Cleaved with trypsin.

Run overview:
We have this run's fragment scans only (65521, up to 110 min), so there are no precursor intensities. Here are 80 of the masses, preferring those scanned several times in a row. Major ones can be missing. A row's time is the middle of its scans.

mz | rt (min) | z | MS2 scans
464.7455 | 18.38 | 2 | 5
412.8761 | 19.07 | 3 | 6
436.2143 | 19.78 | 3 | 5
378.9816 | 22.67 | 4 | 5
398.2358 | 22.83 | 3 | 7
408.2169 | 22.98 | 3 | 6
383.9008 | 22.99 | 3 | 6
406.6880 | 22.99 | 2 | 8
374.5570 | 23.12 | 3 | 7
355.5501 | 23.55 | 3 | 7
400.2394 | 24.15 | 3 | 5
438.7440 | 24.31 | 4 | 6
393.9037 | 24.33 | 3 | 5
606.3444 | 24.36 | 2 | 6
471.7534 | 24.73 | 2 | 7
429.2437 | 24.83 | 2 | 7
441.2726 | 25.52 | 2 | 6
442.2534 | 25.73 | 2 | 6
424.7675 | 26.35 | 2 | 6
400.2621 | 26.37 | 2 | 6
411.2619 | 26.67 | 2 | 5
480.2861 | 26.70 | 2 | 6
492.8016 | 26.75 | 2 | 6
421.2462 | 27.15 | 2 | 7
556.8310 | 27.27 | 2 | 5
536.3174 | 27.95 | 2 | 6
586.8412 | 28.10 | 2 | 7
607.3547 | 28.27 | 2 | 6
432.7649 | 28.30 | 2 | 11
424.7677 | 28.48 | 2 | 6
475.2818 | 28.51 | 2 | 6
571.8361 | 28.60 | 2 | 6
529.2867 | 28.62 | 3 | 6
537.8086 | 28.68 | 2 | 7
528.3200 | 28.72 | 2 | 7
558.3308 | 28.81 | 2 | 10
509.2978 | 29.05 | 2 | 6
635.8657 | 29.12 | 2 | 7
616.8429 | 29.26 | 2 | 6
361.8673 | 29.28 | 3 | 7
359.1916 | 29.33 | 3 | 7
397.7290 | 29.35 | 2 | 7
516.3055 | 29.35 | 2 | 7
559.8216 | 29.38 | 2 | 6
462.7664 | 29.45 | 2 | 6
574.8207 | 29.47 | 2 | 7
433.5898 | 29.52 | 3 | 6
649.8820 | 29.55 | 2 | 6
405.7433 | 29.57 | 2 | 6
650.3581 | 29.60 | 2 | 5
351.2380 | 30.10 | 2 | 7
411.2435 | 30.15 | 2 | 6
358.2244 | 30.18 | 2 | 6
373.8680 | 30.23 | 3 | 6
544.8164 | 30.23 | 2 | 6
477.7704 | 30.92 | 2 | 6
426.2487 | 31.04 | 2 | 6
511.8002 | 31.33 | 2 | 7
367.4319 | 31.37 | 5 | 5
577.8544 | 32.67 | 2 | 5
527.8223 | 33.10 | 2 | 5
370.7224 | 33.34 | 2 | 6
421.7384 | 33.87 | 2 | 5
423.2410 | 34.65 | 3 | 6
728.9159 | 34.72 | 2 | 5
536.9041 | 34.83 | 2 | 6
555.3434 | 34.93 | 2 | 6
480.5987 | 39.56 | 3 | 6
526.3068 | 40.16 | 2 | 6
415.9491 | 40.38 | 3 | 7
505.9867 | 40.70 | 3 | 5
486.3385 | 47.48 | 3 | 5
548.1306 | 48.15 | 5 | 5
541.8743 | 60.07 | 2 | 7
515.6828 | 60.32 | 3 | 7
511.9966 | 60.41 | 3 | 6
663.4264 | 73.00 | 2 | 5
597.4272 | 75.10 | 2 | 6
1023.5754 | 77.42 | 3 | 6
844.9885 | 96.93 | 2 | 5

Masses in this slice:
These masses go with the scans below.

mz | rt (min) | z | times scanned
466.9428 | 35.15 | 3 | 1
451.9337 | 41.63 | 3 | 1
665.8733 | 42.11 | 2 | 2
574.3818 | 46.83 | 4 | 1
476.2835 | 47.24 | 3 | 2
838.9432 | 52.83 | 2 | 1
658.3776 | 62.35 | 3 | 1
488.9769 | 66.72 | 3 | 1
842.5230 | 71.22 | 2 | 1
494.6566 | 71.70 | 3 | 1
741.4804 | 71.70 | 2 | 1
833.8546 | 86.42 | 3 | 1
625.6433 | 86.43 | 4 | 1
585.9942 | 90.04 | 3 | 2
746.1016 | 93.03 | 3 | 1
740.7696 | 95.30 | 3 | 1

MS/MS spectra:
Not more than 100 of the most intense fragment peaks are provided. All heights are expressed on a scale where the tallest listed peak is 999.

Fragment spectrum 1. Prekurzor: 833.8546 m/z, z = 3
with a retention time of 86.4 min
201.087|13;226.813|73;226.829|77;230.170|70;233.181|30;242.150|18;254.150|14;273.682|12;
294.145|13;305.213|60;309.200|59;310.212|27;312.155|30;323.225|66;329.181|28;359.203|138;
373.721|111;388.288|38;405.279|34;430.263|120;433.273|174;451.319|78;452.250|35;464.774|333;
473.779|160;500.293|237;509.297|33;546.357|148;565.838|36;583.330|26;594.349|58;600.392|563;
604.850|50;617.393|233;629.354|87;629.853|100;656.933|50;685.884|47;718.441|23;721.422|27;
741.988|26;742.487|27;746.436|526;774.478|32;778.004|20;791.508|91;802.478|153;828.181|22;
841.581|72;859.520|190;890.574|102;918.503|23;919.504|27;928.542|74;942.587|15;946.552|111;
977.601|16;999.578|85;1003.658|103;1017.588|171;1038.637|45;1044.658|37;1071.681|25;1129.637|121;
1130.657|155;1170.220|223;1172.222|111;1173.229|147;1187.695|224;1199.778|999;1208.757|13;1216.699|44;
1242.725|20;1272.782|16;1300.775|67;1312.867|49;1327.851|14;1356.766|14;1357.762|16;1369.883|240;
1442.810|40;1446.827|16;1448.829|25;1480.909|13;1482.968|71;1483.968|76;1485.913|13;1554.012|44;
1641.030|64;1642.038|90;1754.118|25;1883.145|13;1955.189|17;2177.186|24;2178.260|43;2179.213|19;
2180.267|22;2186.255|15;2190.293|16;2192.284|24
Proposed sequence: [TMTpro]-QLAEISALGLPVIVK[TMTpro]PSR
Confidence: secure, 99%
Peak annotations:
| m/z | ion |
|---|---|
| 359.20 | y3 |
| 791.51 | y4 |
| 890.57 | y5 |
| 1003.66 | y6 |
| 1199.78 | y8 |
| 600.39 | y8++ |
| 1312.87 | y9 |
| 656.93 | y9++ |
| 1369.88 | y10 |
| 1482.97 | y11 |
| 741.99 | y11++ |
| 1554.01 | y12 |
| 1641.03 | y13 |
| 1754.12 | y14 |
| 977.60 | y16++ |
| 433.27 | b1 |
| 546.36 | b2 |
| 617.39 | b3 |
| 746.44 | b4 |
| 859.52 | b5 |
| 946.55 | b6 |
| 1017.59 | b7 |
| 1187.70 | b9 |
| 1300.78 | b10 |
| 774.48 | y4-NH3 |
| 928.54 | b6-H2O |
| 999.58 | b7-H2O |
| 405.28 | a1 |
| 718.44 | a4 |
| 1272.78 | a10 |
| 828.18 | parent-NH3+++ |
| 201.09 | internal AE |
| 242.15 | internal ALG |
| 310.21 | internal LPV |
| 329.18 | internal SALG |
| 841.58 | internal PVIVK[TMTpro] |
| 305.21 | tag ion |
| 742.49 | y11++ isotope |
| 1483.97 | y11 isotope |
| 1642.04 | y13 isotope |

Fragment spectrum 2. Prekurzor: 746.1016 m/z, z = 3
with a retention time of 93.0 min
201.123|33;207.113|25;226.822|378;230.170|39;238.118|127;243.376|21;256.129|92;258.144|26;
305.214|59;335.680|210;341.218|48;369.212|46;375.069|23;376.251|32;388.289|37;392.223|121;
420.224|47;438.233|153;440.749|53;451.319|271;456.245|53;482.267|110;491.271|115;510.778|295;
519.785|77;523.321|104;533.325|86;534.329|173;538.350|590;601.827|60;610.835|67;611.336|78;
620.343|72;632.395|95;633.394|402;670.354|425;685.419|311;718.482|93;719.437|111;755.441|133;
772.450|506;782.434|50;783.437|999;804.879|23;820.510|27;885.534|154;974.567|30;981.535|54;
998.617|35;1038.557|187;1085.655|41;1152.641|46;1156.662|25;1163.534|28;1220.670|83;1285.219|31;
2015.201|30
Proposed sequence: [TMTpro]-AFM[Oxidation]LPTGLSLLSFSK[TMTpro]
Confidence: secure, 99%
Peak annotations:
| m/z | ion |
|---|---|
| 451.32 | y1 |
| 538.35 | y2 |
| 685.42 | y3 |
| 772.45 | y4 |
| 885.53 | y5 |
| 998.62 | y6 |
| 1085.66 | y7 |
| 376.25 | b1 |
| 523.32 | b2 |
| 670.35 | b3 |
| 783.44 | b4 |
| 981.54 | b6 |
| 1038.56 | b7 |
| 534.33 | y7-H2O++ |
| 719.44 | b4-CH4SO |
| 974.57 | b7-CH4SO |
| 1220.67 | b9-H2O |
| 755.44 | a4 |
| 201.12 | internal LS |
| 238.12 | internal PTG-H2O |
| 256.13 | internal PTG |
| 258.14 | internal GLS |
| 369.21 | internal LPTG |
| 456.25 | internal PTGLS |
| 305.21 | tag ion |

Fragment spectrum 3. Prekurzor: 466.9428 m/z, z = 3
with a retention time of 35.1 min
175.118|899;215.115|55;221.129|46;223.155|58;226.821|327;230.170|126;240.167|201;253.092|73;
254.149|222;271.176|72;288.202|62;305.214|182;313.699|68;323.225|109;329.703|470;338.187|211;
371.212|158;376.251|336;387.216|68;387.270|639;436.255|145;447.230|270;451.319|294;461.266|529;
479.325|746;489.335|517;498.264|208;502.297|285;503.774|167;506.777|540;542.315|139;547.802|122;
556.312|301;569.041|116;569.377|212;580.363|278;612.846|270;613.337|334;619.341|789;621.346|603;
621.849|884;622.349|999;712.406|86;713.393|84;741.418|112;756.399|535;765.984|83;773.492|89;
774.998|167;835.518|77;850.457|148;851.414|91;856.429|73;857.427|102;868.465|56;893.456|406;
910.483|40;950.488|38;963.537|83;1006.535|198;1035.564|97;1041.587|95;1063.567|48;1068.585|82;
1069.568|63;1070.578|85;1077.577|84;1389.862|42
Proposed sequence: [TMTpro]-ALHDRDVIR
Confidence: secure, 99%
Peak annotations:
| m/z | ion |
|---|---|
| 175.12 | y1 |
| 288.20 | y2 |
| 387.27 | y3 |
| 502.30 | y4 |
| 329.70 | y5++ |
| 387.22 | y6++ |
| 910.48 | y7 |
| 376.25 | b1 |
| 489.34 | b2 |
| 313.70 | b3++ |
| 741.42 | b4 |
| 371.21 | b4++ |
| 506.78 | b6++ |
| 556.31 | b7++ |
| 271.18 | y2-NH3 |
| 756.40 | y6-NH3 |
| 893.46 | y7-NH3 |
| 447.23 | y7-NH3++ |
| 1006.54 | y8-NH3 |
| 503.77 | y8-NH3++ |
| 498.26 | b6-NH3++ |
| 547.80 | b7-NH3++ |
| 461.27 | parent-NH3+++ |
| 253.09 | internal HD |
| 305.21 | tag ion |

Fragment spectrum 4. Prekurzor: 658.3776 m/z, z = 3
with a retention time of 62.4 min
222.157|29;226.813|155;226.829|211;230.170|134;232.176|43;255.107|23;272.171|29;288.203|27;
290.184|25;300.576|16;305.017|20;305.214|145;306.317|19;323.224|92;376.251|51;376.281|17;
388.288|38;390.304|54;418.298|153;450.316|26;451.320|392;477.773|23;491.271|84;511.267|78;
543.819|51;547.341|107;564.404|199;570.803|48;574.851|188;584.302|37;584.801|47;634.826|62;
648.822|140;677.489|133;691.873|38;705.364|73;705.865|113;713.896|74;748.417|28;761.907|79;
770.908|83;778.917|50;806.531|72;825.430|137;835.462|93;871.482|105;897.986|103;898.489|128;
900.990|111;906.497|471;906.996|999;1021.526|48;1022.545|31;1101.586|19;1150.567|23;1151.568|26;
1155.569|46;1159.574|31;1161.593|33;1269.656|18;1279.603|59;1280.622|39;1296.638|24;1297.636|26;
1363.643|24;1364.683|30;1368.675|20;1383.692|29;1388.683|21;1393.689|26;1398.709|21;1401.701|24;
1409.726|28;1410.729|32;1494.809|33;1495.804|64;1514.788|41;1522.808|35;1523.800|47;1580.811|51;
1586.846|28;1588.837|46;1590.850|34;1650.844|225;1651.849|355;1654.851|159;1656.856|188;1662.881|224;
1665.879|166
Proposed sequence: [TMTpro]-IEYDRGEELIK[TMTpro]
Confidence: secure, 99%
Peak annotations:
| m/z | ion |
|---|---|
| 451.32 | y1 |
| 564.40 | y2 |
| 677.49 | y3 |
| 806.53 | y4 |
| 574.85 | y7++ |
| 713.90 | y9++ |
| 418.30 | b1 |
| 547.34 | b2 |
| 825.43 | b4 |
| 491.27 | b5++ |
| 584.30 | b7++ |
| 1296.64 | b8 |
| 648.82 | b8++ |
| 1409.73 | b9 |
| 705.36 | b9++ |
| 1522.81 | b10 |
| 761.91 | b10++ |
| 1021.53 | b6-NH3 |
| 511.27 | b6-NH3++ |
| 1150.57 | b7-NH3 |
| 1279.60 | b8-NH3 |
| 390.30 | a1 |
| 1494.81 | a10 |
| 305.21 | tag ion |
| 584.80 | b7++ isotope |
| 705.87 | b9++ isotope |
| 1151.57 | b7-NH3 isotope |
| 1297.64 | b8 isotope |
| 1410.73 | b9 isotope |
| 1523.80 | b10 isotope |

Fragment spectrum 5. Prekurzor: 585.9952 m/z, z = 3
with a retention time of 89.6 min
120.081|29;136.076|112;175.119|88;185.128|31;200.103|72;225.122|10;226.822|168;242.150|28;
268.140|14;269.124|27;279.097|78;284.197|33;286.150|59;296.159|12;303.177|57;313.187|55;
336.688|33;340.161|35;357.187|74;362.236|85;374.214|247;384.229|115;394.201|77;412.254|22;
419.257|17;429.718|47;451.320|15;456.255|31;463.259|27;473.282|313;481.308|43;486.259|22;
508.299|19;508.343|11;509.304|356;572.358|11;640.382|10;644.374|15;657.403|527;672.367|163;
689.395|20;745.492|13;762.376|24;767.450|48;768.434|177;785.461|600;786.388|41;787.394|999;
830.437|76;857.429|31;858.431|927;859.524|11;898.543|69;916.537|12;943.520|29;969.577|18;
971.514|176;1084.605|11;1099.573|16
Proposed sequence: [TMTpro]-GFYDAIQALVAQR
Confidence: secure, 99%
Peak annotations:
| m/z | ion |
|---|---|
| 175.12 | y1 |
| 303.18 | y2 |
| 374.21 | y3 |
| 473.28 | y4 |
| 657.40 | y6 |
| 785.46 | y7 |
| 898.54 | y8 |
| 969.58 | y9 |
| 1084.61 | y10 |
| 362.24 | b1 |
| 509.30 | b2 |
| 672.37 | b3 |
| 787.39 | b4 |
| 858.43 | b5 |
| 971.51 | b6 |
| 1099.57 | b7 |
| 286.15 | y2-NH3 |
| 357.19 | y3-NH3 |
| 456.26 | y4-NH3 |
| 640.38 | y6-NH3 |
| 768.43 | y7-NH3 |
| 481.31 | a2 |
| 644.37 | a3 |
| 830.44 | a5 |
| 943.52 | a6 |
| 185.13 | internal AI |
| 200.10 | internal QA |
| 242.15 | internal IQ |
| 279.10 | internal YD |
| 284.20 | internal ALV |
| 313.19 | internal AIQ |
| 412.25 | internal QALV |
| 120.08 | F immonium |
| 136.08 | Y immonium |

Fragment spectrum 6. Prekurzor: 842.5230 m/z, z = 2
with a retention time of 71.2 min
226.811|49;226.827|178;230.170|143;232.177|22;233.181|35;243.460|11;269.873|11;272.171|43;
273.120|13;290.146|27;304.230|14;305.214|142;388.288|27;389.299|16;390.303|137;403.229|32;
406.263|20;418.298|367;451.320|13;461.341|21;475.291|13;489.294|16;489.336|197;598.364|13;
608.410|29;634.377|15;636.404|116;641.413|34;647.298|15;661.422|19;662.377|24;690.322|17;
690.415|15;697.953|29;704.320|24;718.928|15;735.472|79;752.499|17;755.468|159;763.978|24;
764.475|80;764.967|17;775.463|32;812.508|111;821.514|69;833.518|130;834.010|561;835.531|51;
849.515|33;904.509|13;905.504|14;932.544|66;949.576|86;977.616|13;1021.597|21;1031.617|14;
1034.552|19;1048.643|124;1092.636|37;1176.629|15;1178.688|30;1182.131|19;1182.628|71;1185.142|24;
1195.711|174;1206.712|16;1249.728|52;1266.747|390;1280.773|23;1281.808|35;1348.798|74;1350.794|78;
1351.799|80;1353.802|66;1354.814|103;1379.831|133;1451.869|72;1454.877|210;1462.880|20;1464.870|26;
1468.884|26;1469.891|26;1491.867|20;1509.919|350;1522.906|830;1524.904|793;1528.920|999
Proposed sequence: [TMTpro]-LAFVNK[TMTpro]LDR
Confidence: secure, 99%
Peak annotations:
| m/z | ion |
|---|---|
| 290.15 | y2 |
| 403.23 | y3 |
| 835.53 | y4 |
| 949.58 | y5 |
| 475.29 | y5++ |
| 1048.64 | y6 |
| 1195.71 | y7 |
| 598.36 | y7++ |
| 1266.75 | y8 |
| 418.30 | b1 |
| 489.34 | b2 |
| 636.40 | b3 |
| 735.47 | b4 |
| 849.52 | b5 |
| 1281.81 | b6 |
| 641.41 | b6++ |
| 697.95 | b7++ |
| 1509.92 | b8 |
| 755.47 | b8++ |
| 273.12 | y2-NH3 |
| 932.54 | y5-NH3 |
| 1031.62 | y6-NH3 |
| 1178.69 | y7-NH3 |
| 1249.73 | y8-NH3 |
| 390.30 | a1 |
| 461.34 | a2 |
| 608.41 | a3 |
| 821.51 | a5 |
| 833.52 | parent-H2O++ |
| 834.01 | parent-NH3++ |
| 661.42 | internal K[TMTpro]LD |
| 775.46 | internal NK[TMTpro]LD |
| 305.21 | tag ion |

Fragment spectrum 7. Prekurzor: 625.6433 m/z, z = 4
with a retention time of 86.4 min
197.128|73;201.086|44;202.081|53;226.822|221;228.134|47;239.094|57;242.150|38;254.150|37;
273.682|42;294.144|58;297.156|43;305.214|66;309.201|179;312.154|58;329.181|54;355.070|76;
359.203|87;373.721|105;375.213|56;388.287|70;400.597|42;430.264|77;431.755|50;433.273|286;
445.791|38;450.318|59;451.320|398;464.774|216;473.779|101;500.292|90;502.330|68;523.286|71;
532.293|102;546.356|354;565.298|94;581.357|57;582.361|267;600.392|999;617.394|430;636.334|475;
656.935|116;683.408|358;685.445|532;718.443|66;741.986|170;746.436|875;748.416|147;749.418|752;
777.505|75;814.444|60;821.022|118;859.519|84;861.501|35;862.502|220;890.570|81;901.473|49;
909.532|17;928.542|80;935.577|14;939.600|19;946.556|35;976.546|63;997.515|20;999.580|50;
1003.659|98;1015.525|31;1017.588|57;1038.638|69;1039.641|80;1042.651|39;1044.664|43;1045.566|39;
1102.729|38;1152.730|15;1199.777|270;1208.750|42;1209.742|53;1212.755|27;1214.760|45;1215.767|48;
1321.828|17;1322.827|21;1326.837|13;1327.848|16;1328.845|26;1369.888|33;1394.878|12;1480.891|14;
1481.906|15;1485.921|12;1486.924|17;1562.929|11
Same neutral mass as scan 1, at another charge and at about the same time. The peaks in common include scan 1's y3, y5, y6, y8, y8++, y9++, y10 and y11++.
Proposed sequence: [TMTpro]-QLAEISALGLPVIVK[TMTpro]PSR
Confidence: secure, 99%
Peak annotations:
| m/z | ion |
|---|---|
| 359.20 | y3 |
| 890.57 | y5 |
| 445.79 | y5++ |
| 1003.66 | y6 |
| 502.33 | y6++ |
| 1102.73 | y7 |
| 1199.78 | y8 |
| 600.39 | y8++ |
| 400.60 | y8+++ |
| 656.94 | y9++ |
| 1369.89 | y10 |
| 685.45 | y10++ |
| 741.99 | y11++ |
| 777.51 | y12++ |
| 821.02 | y13++ |
| 433.27 | b1 |
| 546.36 | b2 |
| 617.39 | b3 |
| 746.44 | b4 |
| 859.52 | b5 |
| 946.56 | b6 |
| 1017.59 | b7 |
| 928.54 | b6-H2O |
| 999.58 | b7-H2O |
| 718.44 | a4 |
| 197.13 | internal PV |
| 201.09 | internal AE |
| 242.15 | internal ALG |
| 329.18 | internal SALG |
| 305.21 | tag ion |
Apparently also in the isolation window: [TMTpro]-MEAIINSMTMK[TMTpro] (3+), giving y1 451.32, b2 565.30, y2 582.36, b3 636.33, y3 683.41, b4 749.42, y4 814.44, b5 862.50, y5 901.47, b6 976.55, y6 1015.53

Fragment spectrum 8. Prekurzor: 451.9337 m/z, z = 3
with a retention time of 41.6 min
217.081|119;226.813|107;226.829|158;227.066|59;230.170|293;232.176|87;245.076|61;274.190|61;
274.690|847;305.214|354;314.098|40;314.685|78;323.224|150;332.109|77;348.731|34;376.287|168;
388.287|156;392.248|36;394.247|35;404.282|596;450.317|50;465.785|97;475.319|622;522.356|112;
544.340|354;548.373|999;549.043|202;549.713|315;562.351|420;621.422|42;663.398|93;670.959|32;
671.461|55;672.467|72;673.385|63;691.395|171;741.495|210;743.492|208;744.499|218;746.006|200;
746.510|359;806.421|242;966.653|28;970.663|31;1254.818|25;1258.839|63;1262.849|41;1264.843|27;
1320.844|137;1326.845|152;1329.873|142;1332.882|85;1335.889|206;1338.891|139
Proposed sequence: [TMTpro]-VASEDPK[TMTpro]
Confidence: probable, 95%
Peak annotations:
| m/z | ion |
|---|---|
| 548.37 | y2 |
| 274.69 | y2++ |
| 663.40 | y3 |
| 404.28 | b1 |
| 475.32 | b2 |
| 562.35 | b3 |
| 691.40 | b4 |
| 806.42 | b5 |
| 544.34 | b3-H2O |
| 673.39 | b4-H2O |
| 376.29 | a1 |
| 217.08 | internal SE |
| 227.07 | internal ED-H2O |
| 245.08 | internal ED |
| 314.10 | internal SED-H2O |
| 332.11 | internal SED |
| 305.21 | tag ion |

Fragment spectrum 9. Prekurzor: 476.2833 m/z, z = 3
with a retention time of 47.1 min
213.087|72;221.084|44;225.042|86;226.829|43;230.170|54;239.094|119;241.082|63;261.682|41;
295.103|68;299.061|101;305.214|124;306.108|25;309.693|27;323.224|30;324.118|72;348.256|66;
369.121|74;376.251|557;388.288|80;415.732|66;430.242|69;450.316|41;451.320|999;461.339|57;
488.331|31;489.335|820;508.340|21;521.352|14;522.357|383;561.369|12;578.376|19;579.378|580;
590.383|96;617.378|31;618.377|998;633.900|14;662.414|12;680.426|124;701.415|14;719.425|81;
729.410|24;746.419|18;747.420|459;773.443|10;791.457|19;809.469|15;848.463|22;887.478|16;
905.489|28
Proposed sequence: [TMTpro]-ALEETGAK[TMTpro]
Confidence: secure, 98%
Peak annotations:
| m/z | ion |
|---|---|
| 451.32 | y1 |
| 522.36 | y2 |
| 261.68 | y2++ |
| 579.38 | y3 |
| 680.43 | y4 |
| 809.47 | y5 |
| 376.25 | b1 |
| 489.34 | b2 |
| 618.38 | b3 |
| 747.42 | b4 |
| 848.46 | b5 |
| 905.49 | b6 |
| 561.37 | y3-H2O |
| 662.41 | y4-H2O |
| 791.46 | y5-H2O |
| 729.41 | b4-H2O |
| 887.48 | b6-H2O |
| 348.26 | a1 |
| 461.34 | a2 |
| 590.38 | a3 |
| 719.43 | a4 |
| 305.21 | tag ion |

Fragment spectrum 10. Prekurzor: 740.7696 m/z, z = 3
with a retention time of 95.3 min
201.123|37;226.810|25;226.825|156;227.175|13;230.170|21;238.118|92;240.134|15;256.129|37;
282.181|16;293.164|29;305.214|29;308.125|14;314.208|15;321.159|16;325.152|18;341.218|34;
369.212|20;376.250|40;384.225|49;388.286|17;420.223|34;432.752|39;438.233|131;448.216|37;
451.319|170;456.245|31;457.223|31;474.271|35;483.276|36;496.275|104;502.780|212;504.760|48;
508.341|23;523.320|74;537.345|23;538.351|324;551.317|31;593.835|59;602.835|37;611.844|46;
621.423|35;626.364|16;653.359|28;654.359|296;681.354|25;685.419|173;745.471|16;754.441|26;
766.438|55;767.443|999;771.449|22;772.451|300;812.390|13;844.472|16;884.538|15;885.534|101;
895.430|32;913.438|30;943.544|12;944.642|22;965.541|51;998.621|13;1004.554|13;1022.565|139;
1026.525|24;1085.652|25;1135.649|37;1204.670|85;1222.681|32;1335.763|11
Relative to scan 2, the neutral mass is about 16.00 Da lighter. Recurring here: that scan's b2, y1, y2, y3, y4, y5, y6 and y7. Shifted by that mass: that scan's b3 to 654.36, b4 to 767.44, b6 to 965.54, b7 to 1022.57.
Proposed sequence: [TMTpro]-AFMLPTGLSLLSFSK[TMTpro]
Confidence: secure, 99%
Peak annotations:
| m/z | ion |
|---|---|
| 451.32 | y1 |
| 538.35 | y2 |
| 685.42 | y3 |
| 772.45 | y4 |
| 885.53 | y5 |
| 998.62 | y6 |
| 1085.65 | y7 |
| 376.25 | b1 |
| 523.32 | b2 |
| 654.36 | b3 |
| 767.44 | b4 |
| 965.54 | b6 |
| 1022.57 | b7 |
| 1135.65 | b8 |
| 1222.68 | b9 |
| 1335.76 | b10 |
| 754.44 | y4-H2O |
| 1004.55 | b7-H2O |
| 1204.67 | b9-H2O |
| 626.36 | a3 |
| 201.12 | internal LS |
| 227.18 | internal LL |
| 238.12 | internal PTG-H2O |
| 256.13 | internal PTG |
| 314.21 | internal LSL |
| 369.21 | internal LPTG |
| 456.25 | internal PTGLS |
| 305.21 | tag ion |

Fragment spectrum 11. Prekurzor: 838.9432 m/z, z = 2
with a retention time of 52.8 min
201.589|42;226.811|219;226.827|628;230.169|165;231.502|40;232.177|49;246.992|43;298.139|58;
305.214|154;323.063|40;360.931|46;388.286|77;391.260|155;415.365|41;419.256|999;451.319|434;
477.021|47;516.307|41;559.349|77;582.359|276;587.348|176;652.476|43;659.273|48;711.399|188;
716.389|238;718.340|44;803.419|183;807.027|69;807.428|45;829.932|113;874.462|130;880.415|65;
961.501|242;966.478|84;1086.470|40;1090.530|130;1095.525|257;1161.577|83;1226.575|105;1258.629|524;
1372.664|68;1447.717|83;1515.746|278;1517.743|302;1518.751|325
Proposed sequence: [TMTpro]-NPAESYEMK[TMTpro]
Confidence: secure, 99%
Peak annotations:
| m/z | ion |
|---|---|
| 451.32 | y1 |
| 582.36 | y2 |
| 711.40 | y3 |
| 874.46 | y4 |
| 961.50 | y5 |
| 1090.53 | y6 |
| 1161.58 | y7 |
| 1258.63 | y8 |
| 419.26 | b1 |
| 516.31 | b2 |
| 587.35 | b3 |
| 716.39 | b4 |
| 803.42 | b5 |
| 966.48 | b6 |
| 1095.53 | b7 |
| 1226.58 | b8 |
| 391.26 | a1 |
| 559.35 | a3 |
| 829.93 | parent-H2O++ |
| 298.14 | internal PAE |
| 305.21 | tag ion |

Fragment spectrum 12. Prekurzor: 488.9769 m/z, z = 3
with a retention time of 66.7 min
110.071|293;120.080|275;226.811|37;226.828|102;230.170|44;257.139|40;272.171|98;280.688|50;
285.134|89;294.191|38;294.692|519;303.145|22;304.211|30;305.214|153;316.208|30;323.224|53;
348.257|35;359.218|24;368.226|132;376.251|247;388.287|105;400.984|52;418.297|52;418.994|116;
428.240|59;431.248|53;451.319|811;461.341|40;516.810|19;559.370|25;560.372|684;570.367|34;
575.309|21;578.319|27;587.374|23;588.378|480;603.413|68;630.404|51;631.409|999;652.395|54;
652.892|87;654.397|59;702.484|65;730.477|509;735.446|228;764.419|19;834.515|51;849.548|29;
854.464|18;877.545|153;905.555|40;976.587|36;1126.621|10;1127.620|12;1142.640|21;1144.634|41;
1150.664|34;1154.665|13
Proposed sequence: [TMTpro]-AIAAVFHK[TMTpro]
Confidence: secure, 99%
Peak annotations:
| m/z | ion |
|---|---|
| 451.32 | y1 |
| 588.38 | y2 |
| 294.69 | y2++ |
| 735.45 | y3 |
| 368.23 | y3++ |
| 834.52 | y4 |
| 905.56 | y5 |
| 976.59 | y6 |
| 376.25 | b1 |
| 560.37 | b3 |
| 631.41 | b4 |
| 730.48 | b5 |
| 877.55 | b6 |
| 570.37 | y2-H2O |
| 348.26 | a1 |
| 461.34 | a2 |
| 603.41 | a4 |
| 702.48 | a5 |
| 849.55 | a6 |
| 257.14 | internal FH-CO |
| 285.13 | internal FH |
| 110.07 | H immonium |
| 120.08 | F immonium |
| 305.21 | tag ion |

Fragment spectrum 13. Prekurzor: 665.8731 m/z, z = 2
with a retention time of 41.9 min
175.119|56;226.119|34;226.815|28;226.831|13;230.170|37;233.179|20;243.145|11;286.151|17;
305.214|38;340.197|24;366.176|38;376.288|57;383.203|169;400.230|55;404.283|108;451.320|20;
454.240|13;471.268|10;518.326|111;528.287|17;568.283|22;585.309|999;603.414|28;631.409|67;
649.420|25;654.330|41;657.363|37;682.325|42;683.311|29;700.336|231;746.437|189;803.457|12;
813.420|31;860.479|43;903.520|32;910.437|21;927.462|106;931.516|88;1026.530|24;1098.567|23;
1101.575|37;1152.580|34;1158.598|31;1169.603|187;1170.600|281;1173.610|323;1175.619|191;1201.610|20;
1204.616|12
Proposed sequence: [TMTpro]-VNIN[Deamidated]GGAPQR
Confidence: secure, 99%
Peak annotations:
| m/z | ion |
|---|---|
| 175.12 | y1 |
| 400.23 | y3 |
| 471.27 | y4 |
| 528.29 | y5 |
| 585.31 | y6 |
| 700.34 | y7 |
| 813.42 | y8 |
| 927.46 | y9 |
| 404.28 | b1 |
| 518.33 | b2 |
| 631.41 | b3 |
| 746.44 | b4 |
| 803.46 | b5 |
| 860.48 | b6 |
| 931.52 | b7 |
| 286.15 | y2-NH3 |
| 383.20 | y3-NH3 |
| 454.24 | y4-NH3 |
| 568.28 | y6-NH3 |
| 683.31 | y7-NH3 |
| 910.44 | y9-NH3 |
| 376.29 | a1 |
| 603.41 | a3 |
| 903.52 | a7 |
| 657.36 | parent-NH3++ |
| 226.12 | internal PQ |
| 305.21 | tag ion |

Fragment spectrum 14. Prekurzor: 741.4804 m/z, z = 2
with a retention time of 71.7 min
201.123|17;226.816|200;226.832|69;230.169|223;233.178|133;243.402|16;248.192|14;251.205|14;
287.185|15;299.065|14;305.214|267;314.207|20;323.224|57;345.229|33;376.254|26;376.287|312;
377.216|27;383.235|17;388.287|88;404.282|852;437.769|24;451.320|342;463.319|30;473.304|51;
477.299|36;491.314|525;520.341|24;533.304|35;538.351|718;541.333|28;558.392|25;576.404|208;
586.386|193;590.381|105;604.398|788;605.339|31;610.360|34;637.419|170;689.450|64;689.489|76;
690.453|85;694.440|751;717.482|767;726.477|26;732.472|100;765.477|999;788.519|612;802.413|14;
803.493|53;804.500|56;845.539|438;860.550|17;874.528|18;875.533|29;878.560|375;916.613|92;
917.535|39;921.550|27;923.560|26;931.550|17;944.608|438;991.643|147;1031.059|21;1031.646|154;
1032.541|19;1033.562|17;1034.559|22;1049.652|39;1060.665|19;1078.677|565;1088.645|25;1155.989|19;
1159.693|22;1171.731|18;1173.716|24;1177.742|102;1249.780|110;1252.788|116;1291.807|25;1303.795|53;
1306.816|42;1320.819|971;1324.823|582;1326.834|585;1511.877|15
Proposed sequence: [TMTpro]-VSLIAGVSK[TMTpro]
Confidence: secure, 99%
Peak annotations:
| m/z | ion |
|---|---|
| 451.32 | y1 |
| 538.35 | y2 |
| 637.42 | y3 |
| 694.44 | y4 |
| 765.48 | y5 |
| 878.56 | y6 |
| 991.64 | y7 |
| 1078.68 | y8 |
| 404.28 | b1 |
| 491.31 | b2 |
| 604.40 | b3 |
| 717.48 | b4 |
| 788.52 | b5 |
| 845.54 | b6 |
| 944.61 | b7 |
| 1031.65 | b8 |
| 520.34 | y2-H2O |
| 860.55 | y6-H2O |
| 1060.67 | y8-H2O |
| 473.30 | b2-H2O |
| 586.39 | b3-H2O |
| 376.29 | a1 |
| 463.32 | a2 |
| 576.40 | a3 |
| 689.49 | a4 |
| 916.61 | a7 |
| 732.47 | parent-H2O++ |
| 201.12 | internal SL |
| 314.21 | internal SLI |
| 305.21 | tag ion |

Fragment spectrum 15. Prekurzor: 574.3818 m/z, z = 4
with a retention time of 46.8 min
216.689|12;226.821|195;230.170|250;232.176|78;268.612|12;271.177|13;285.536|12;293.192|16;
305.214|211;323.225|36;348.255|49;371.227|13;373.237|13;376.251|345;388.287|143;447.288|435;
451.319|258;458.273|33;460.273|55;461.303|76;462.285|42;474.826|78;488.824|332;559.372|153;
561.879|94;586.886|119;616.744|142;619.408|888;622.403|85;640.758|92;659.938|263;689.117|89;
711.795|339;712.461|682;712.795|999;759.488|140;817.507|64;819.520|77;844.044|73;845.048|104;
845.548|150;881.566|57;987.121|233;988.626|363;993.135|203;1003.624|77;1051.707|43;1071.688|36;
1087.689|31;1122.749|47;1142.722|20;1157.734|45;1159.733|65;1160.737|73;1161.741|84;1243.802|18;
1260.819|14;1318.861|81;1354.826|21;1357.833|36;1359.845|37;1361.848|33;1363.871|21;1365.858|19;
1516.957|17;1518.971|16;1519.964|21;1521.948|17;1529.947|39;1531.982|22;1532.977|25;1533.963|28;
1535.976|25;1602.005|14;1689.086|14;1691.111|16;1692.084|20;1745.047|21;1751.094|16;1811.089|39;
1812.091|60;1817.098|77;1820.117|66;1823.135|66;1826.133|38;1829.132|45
Proposed sequence: [TMTpro]-AAPK[TMTpro]PVAK[TMTpro]PAK[TMTpro]
Confidence: secure, 99%
Peak annotations:
| m/z | ion |
|---|---|
| 451.32 | y1 |
| 619.41 | y3 |
| 1051.71 | y4 |
| 1122.75 | y5 |
| 561.88 | y5++ |
| 1318.86 | y7 |
| 659.94 | y7++ |
| 616.74 | y9+++ |
| 376.25 | b1 |
| 447.29 | b2 |
| 488.82 | b4++ |
| 586.89 | b6++ |
| 1243.80 | b7 |
| 622.40 | b7++ |
| 559.37 | b8+++ |
| 348.26 | a1 |
| 305.21 | tag ion |

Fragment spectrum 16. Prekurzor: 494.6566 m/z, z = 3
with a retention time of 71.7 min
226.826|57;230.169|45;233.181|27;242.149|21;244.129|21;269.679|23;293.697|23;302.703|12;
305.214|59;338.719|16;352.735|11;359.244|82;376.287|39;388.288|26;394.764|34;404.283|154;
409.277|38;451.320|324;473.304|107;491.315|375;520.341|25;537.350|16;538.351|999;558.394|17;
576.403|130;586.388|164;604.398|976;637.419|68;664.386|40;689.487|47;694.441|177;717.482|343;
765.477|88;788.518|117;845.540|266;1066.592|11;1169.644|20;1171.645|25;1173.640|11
The same neutral mass as scan 14, at another charge and at about the same time. Recurring here: scan 14's b4, b5, b6, y1, y2, y3, y4 and y5.
Proposed sequence: [TMTpro]-VSLIAGVSK[TMTpro]
Confidence: secure, 99%
Peak annotations:
| m/z | ion |
|---|---|
| 451.32 | y1 |
| 538.35 | y2 |
| 269.68 | y2++ |
| 637.42 | y3 |
| 694.44 | y4 |
| 765.48 | y5 |
| 404.28 | b1 |
| 491.32 | b2 |
| 604.40 | b3 |
| 717.48 | b4 |
| 788.52 | b5 |
| 845.54 | b6 |
| 520.34 | y2-H2O |
| 338.72 | y4-H2O++ |
| 473.30 | b2-H2O |
| 586.39 | b3-H2O |
| 376.29 | a1 |
| 576.40 | a3 |
| 689.49 | a4 |
| 242.15 | internal IAG |
| 244.13 | internal GVS |
| 305.21 | tag ion |

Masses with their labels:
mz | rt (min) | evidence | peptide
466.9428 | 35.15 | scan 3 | [TMTpro]-ALHDRDVIR
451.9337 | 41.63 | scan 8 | [TMTpro]-VASEDPK[TMTpro]
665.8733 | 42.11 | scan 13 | [TMTpro]-VNIN[Deamidated]GGAPQR
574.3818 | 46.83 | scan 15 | [TMTpro]-AAPK[TMTpro]PVAK[TMTpro]PAK[TMTpro]
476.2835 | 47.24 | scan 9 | [TMTpro]-ALEETGAK[TMTpro]
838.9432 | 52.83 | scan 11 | [TMTpro]-NPAESYEMK[TMTpro]
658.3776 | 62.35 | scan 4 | [TMTpro]-IEYDRGEELIK[TMTpro]
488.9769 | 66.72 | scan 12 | [TMTpro]-AIAAVFHK[TMTpro]
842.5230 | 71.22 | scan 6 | [TMTpro]-LAFVNK[TMTpro]LDR
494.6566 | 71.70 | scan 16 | [TMTpro]-VSLIAGVSK[TMTpro]
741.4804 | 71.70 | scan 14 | [TMTpro]-VSLIAGVSK[TMTpro]
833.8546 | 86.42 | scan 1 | [TMTpro]-QLAEISALGLPVIVK[TMTpro]PSR
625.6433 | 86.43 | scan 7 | [TMTpro]-QLAEISALGLPVIVK[TMTpro]PSR
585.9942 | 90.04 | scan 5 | [TMTpro]-GFYDAIQALVAQR
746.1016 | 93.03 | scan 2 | [TMTpro]-AFM[Oxidation]LPTGLSLLSFSK[TMTpro]
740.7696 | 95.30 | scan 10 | [TMTpro]-AFMLPTGLSLLSFSK[TMTpro]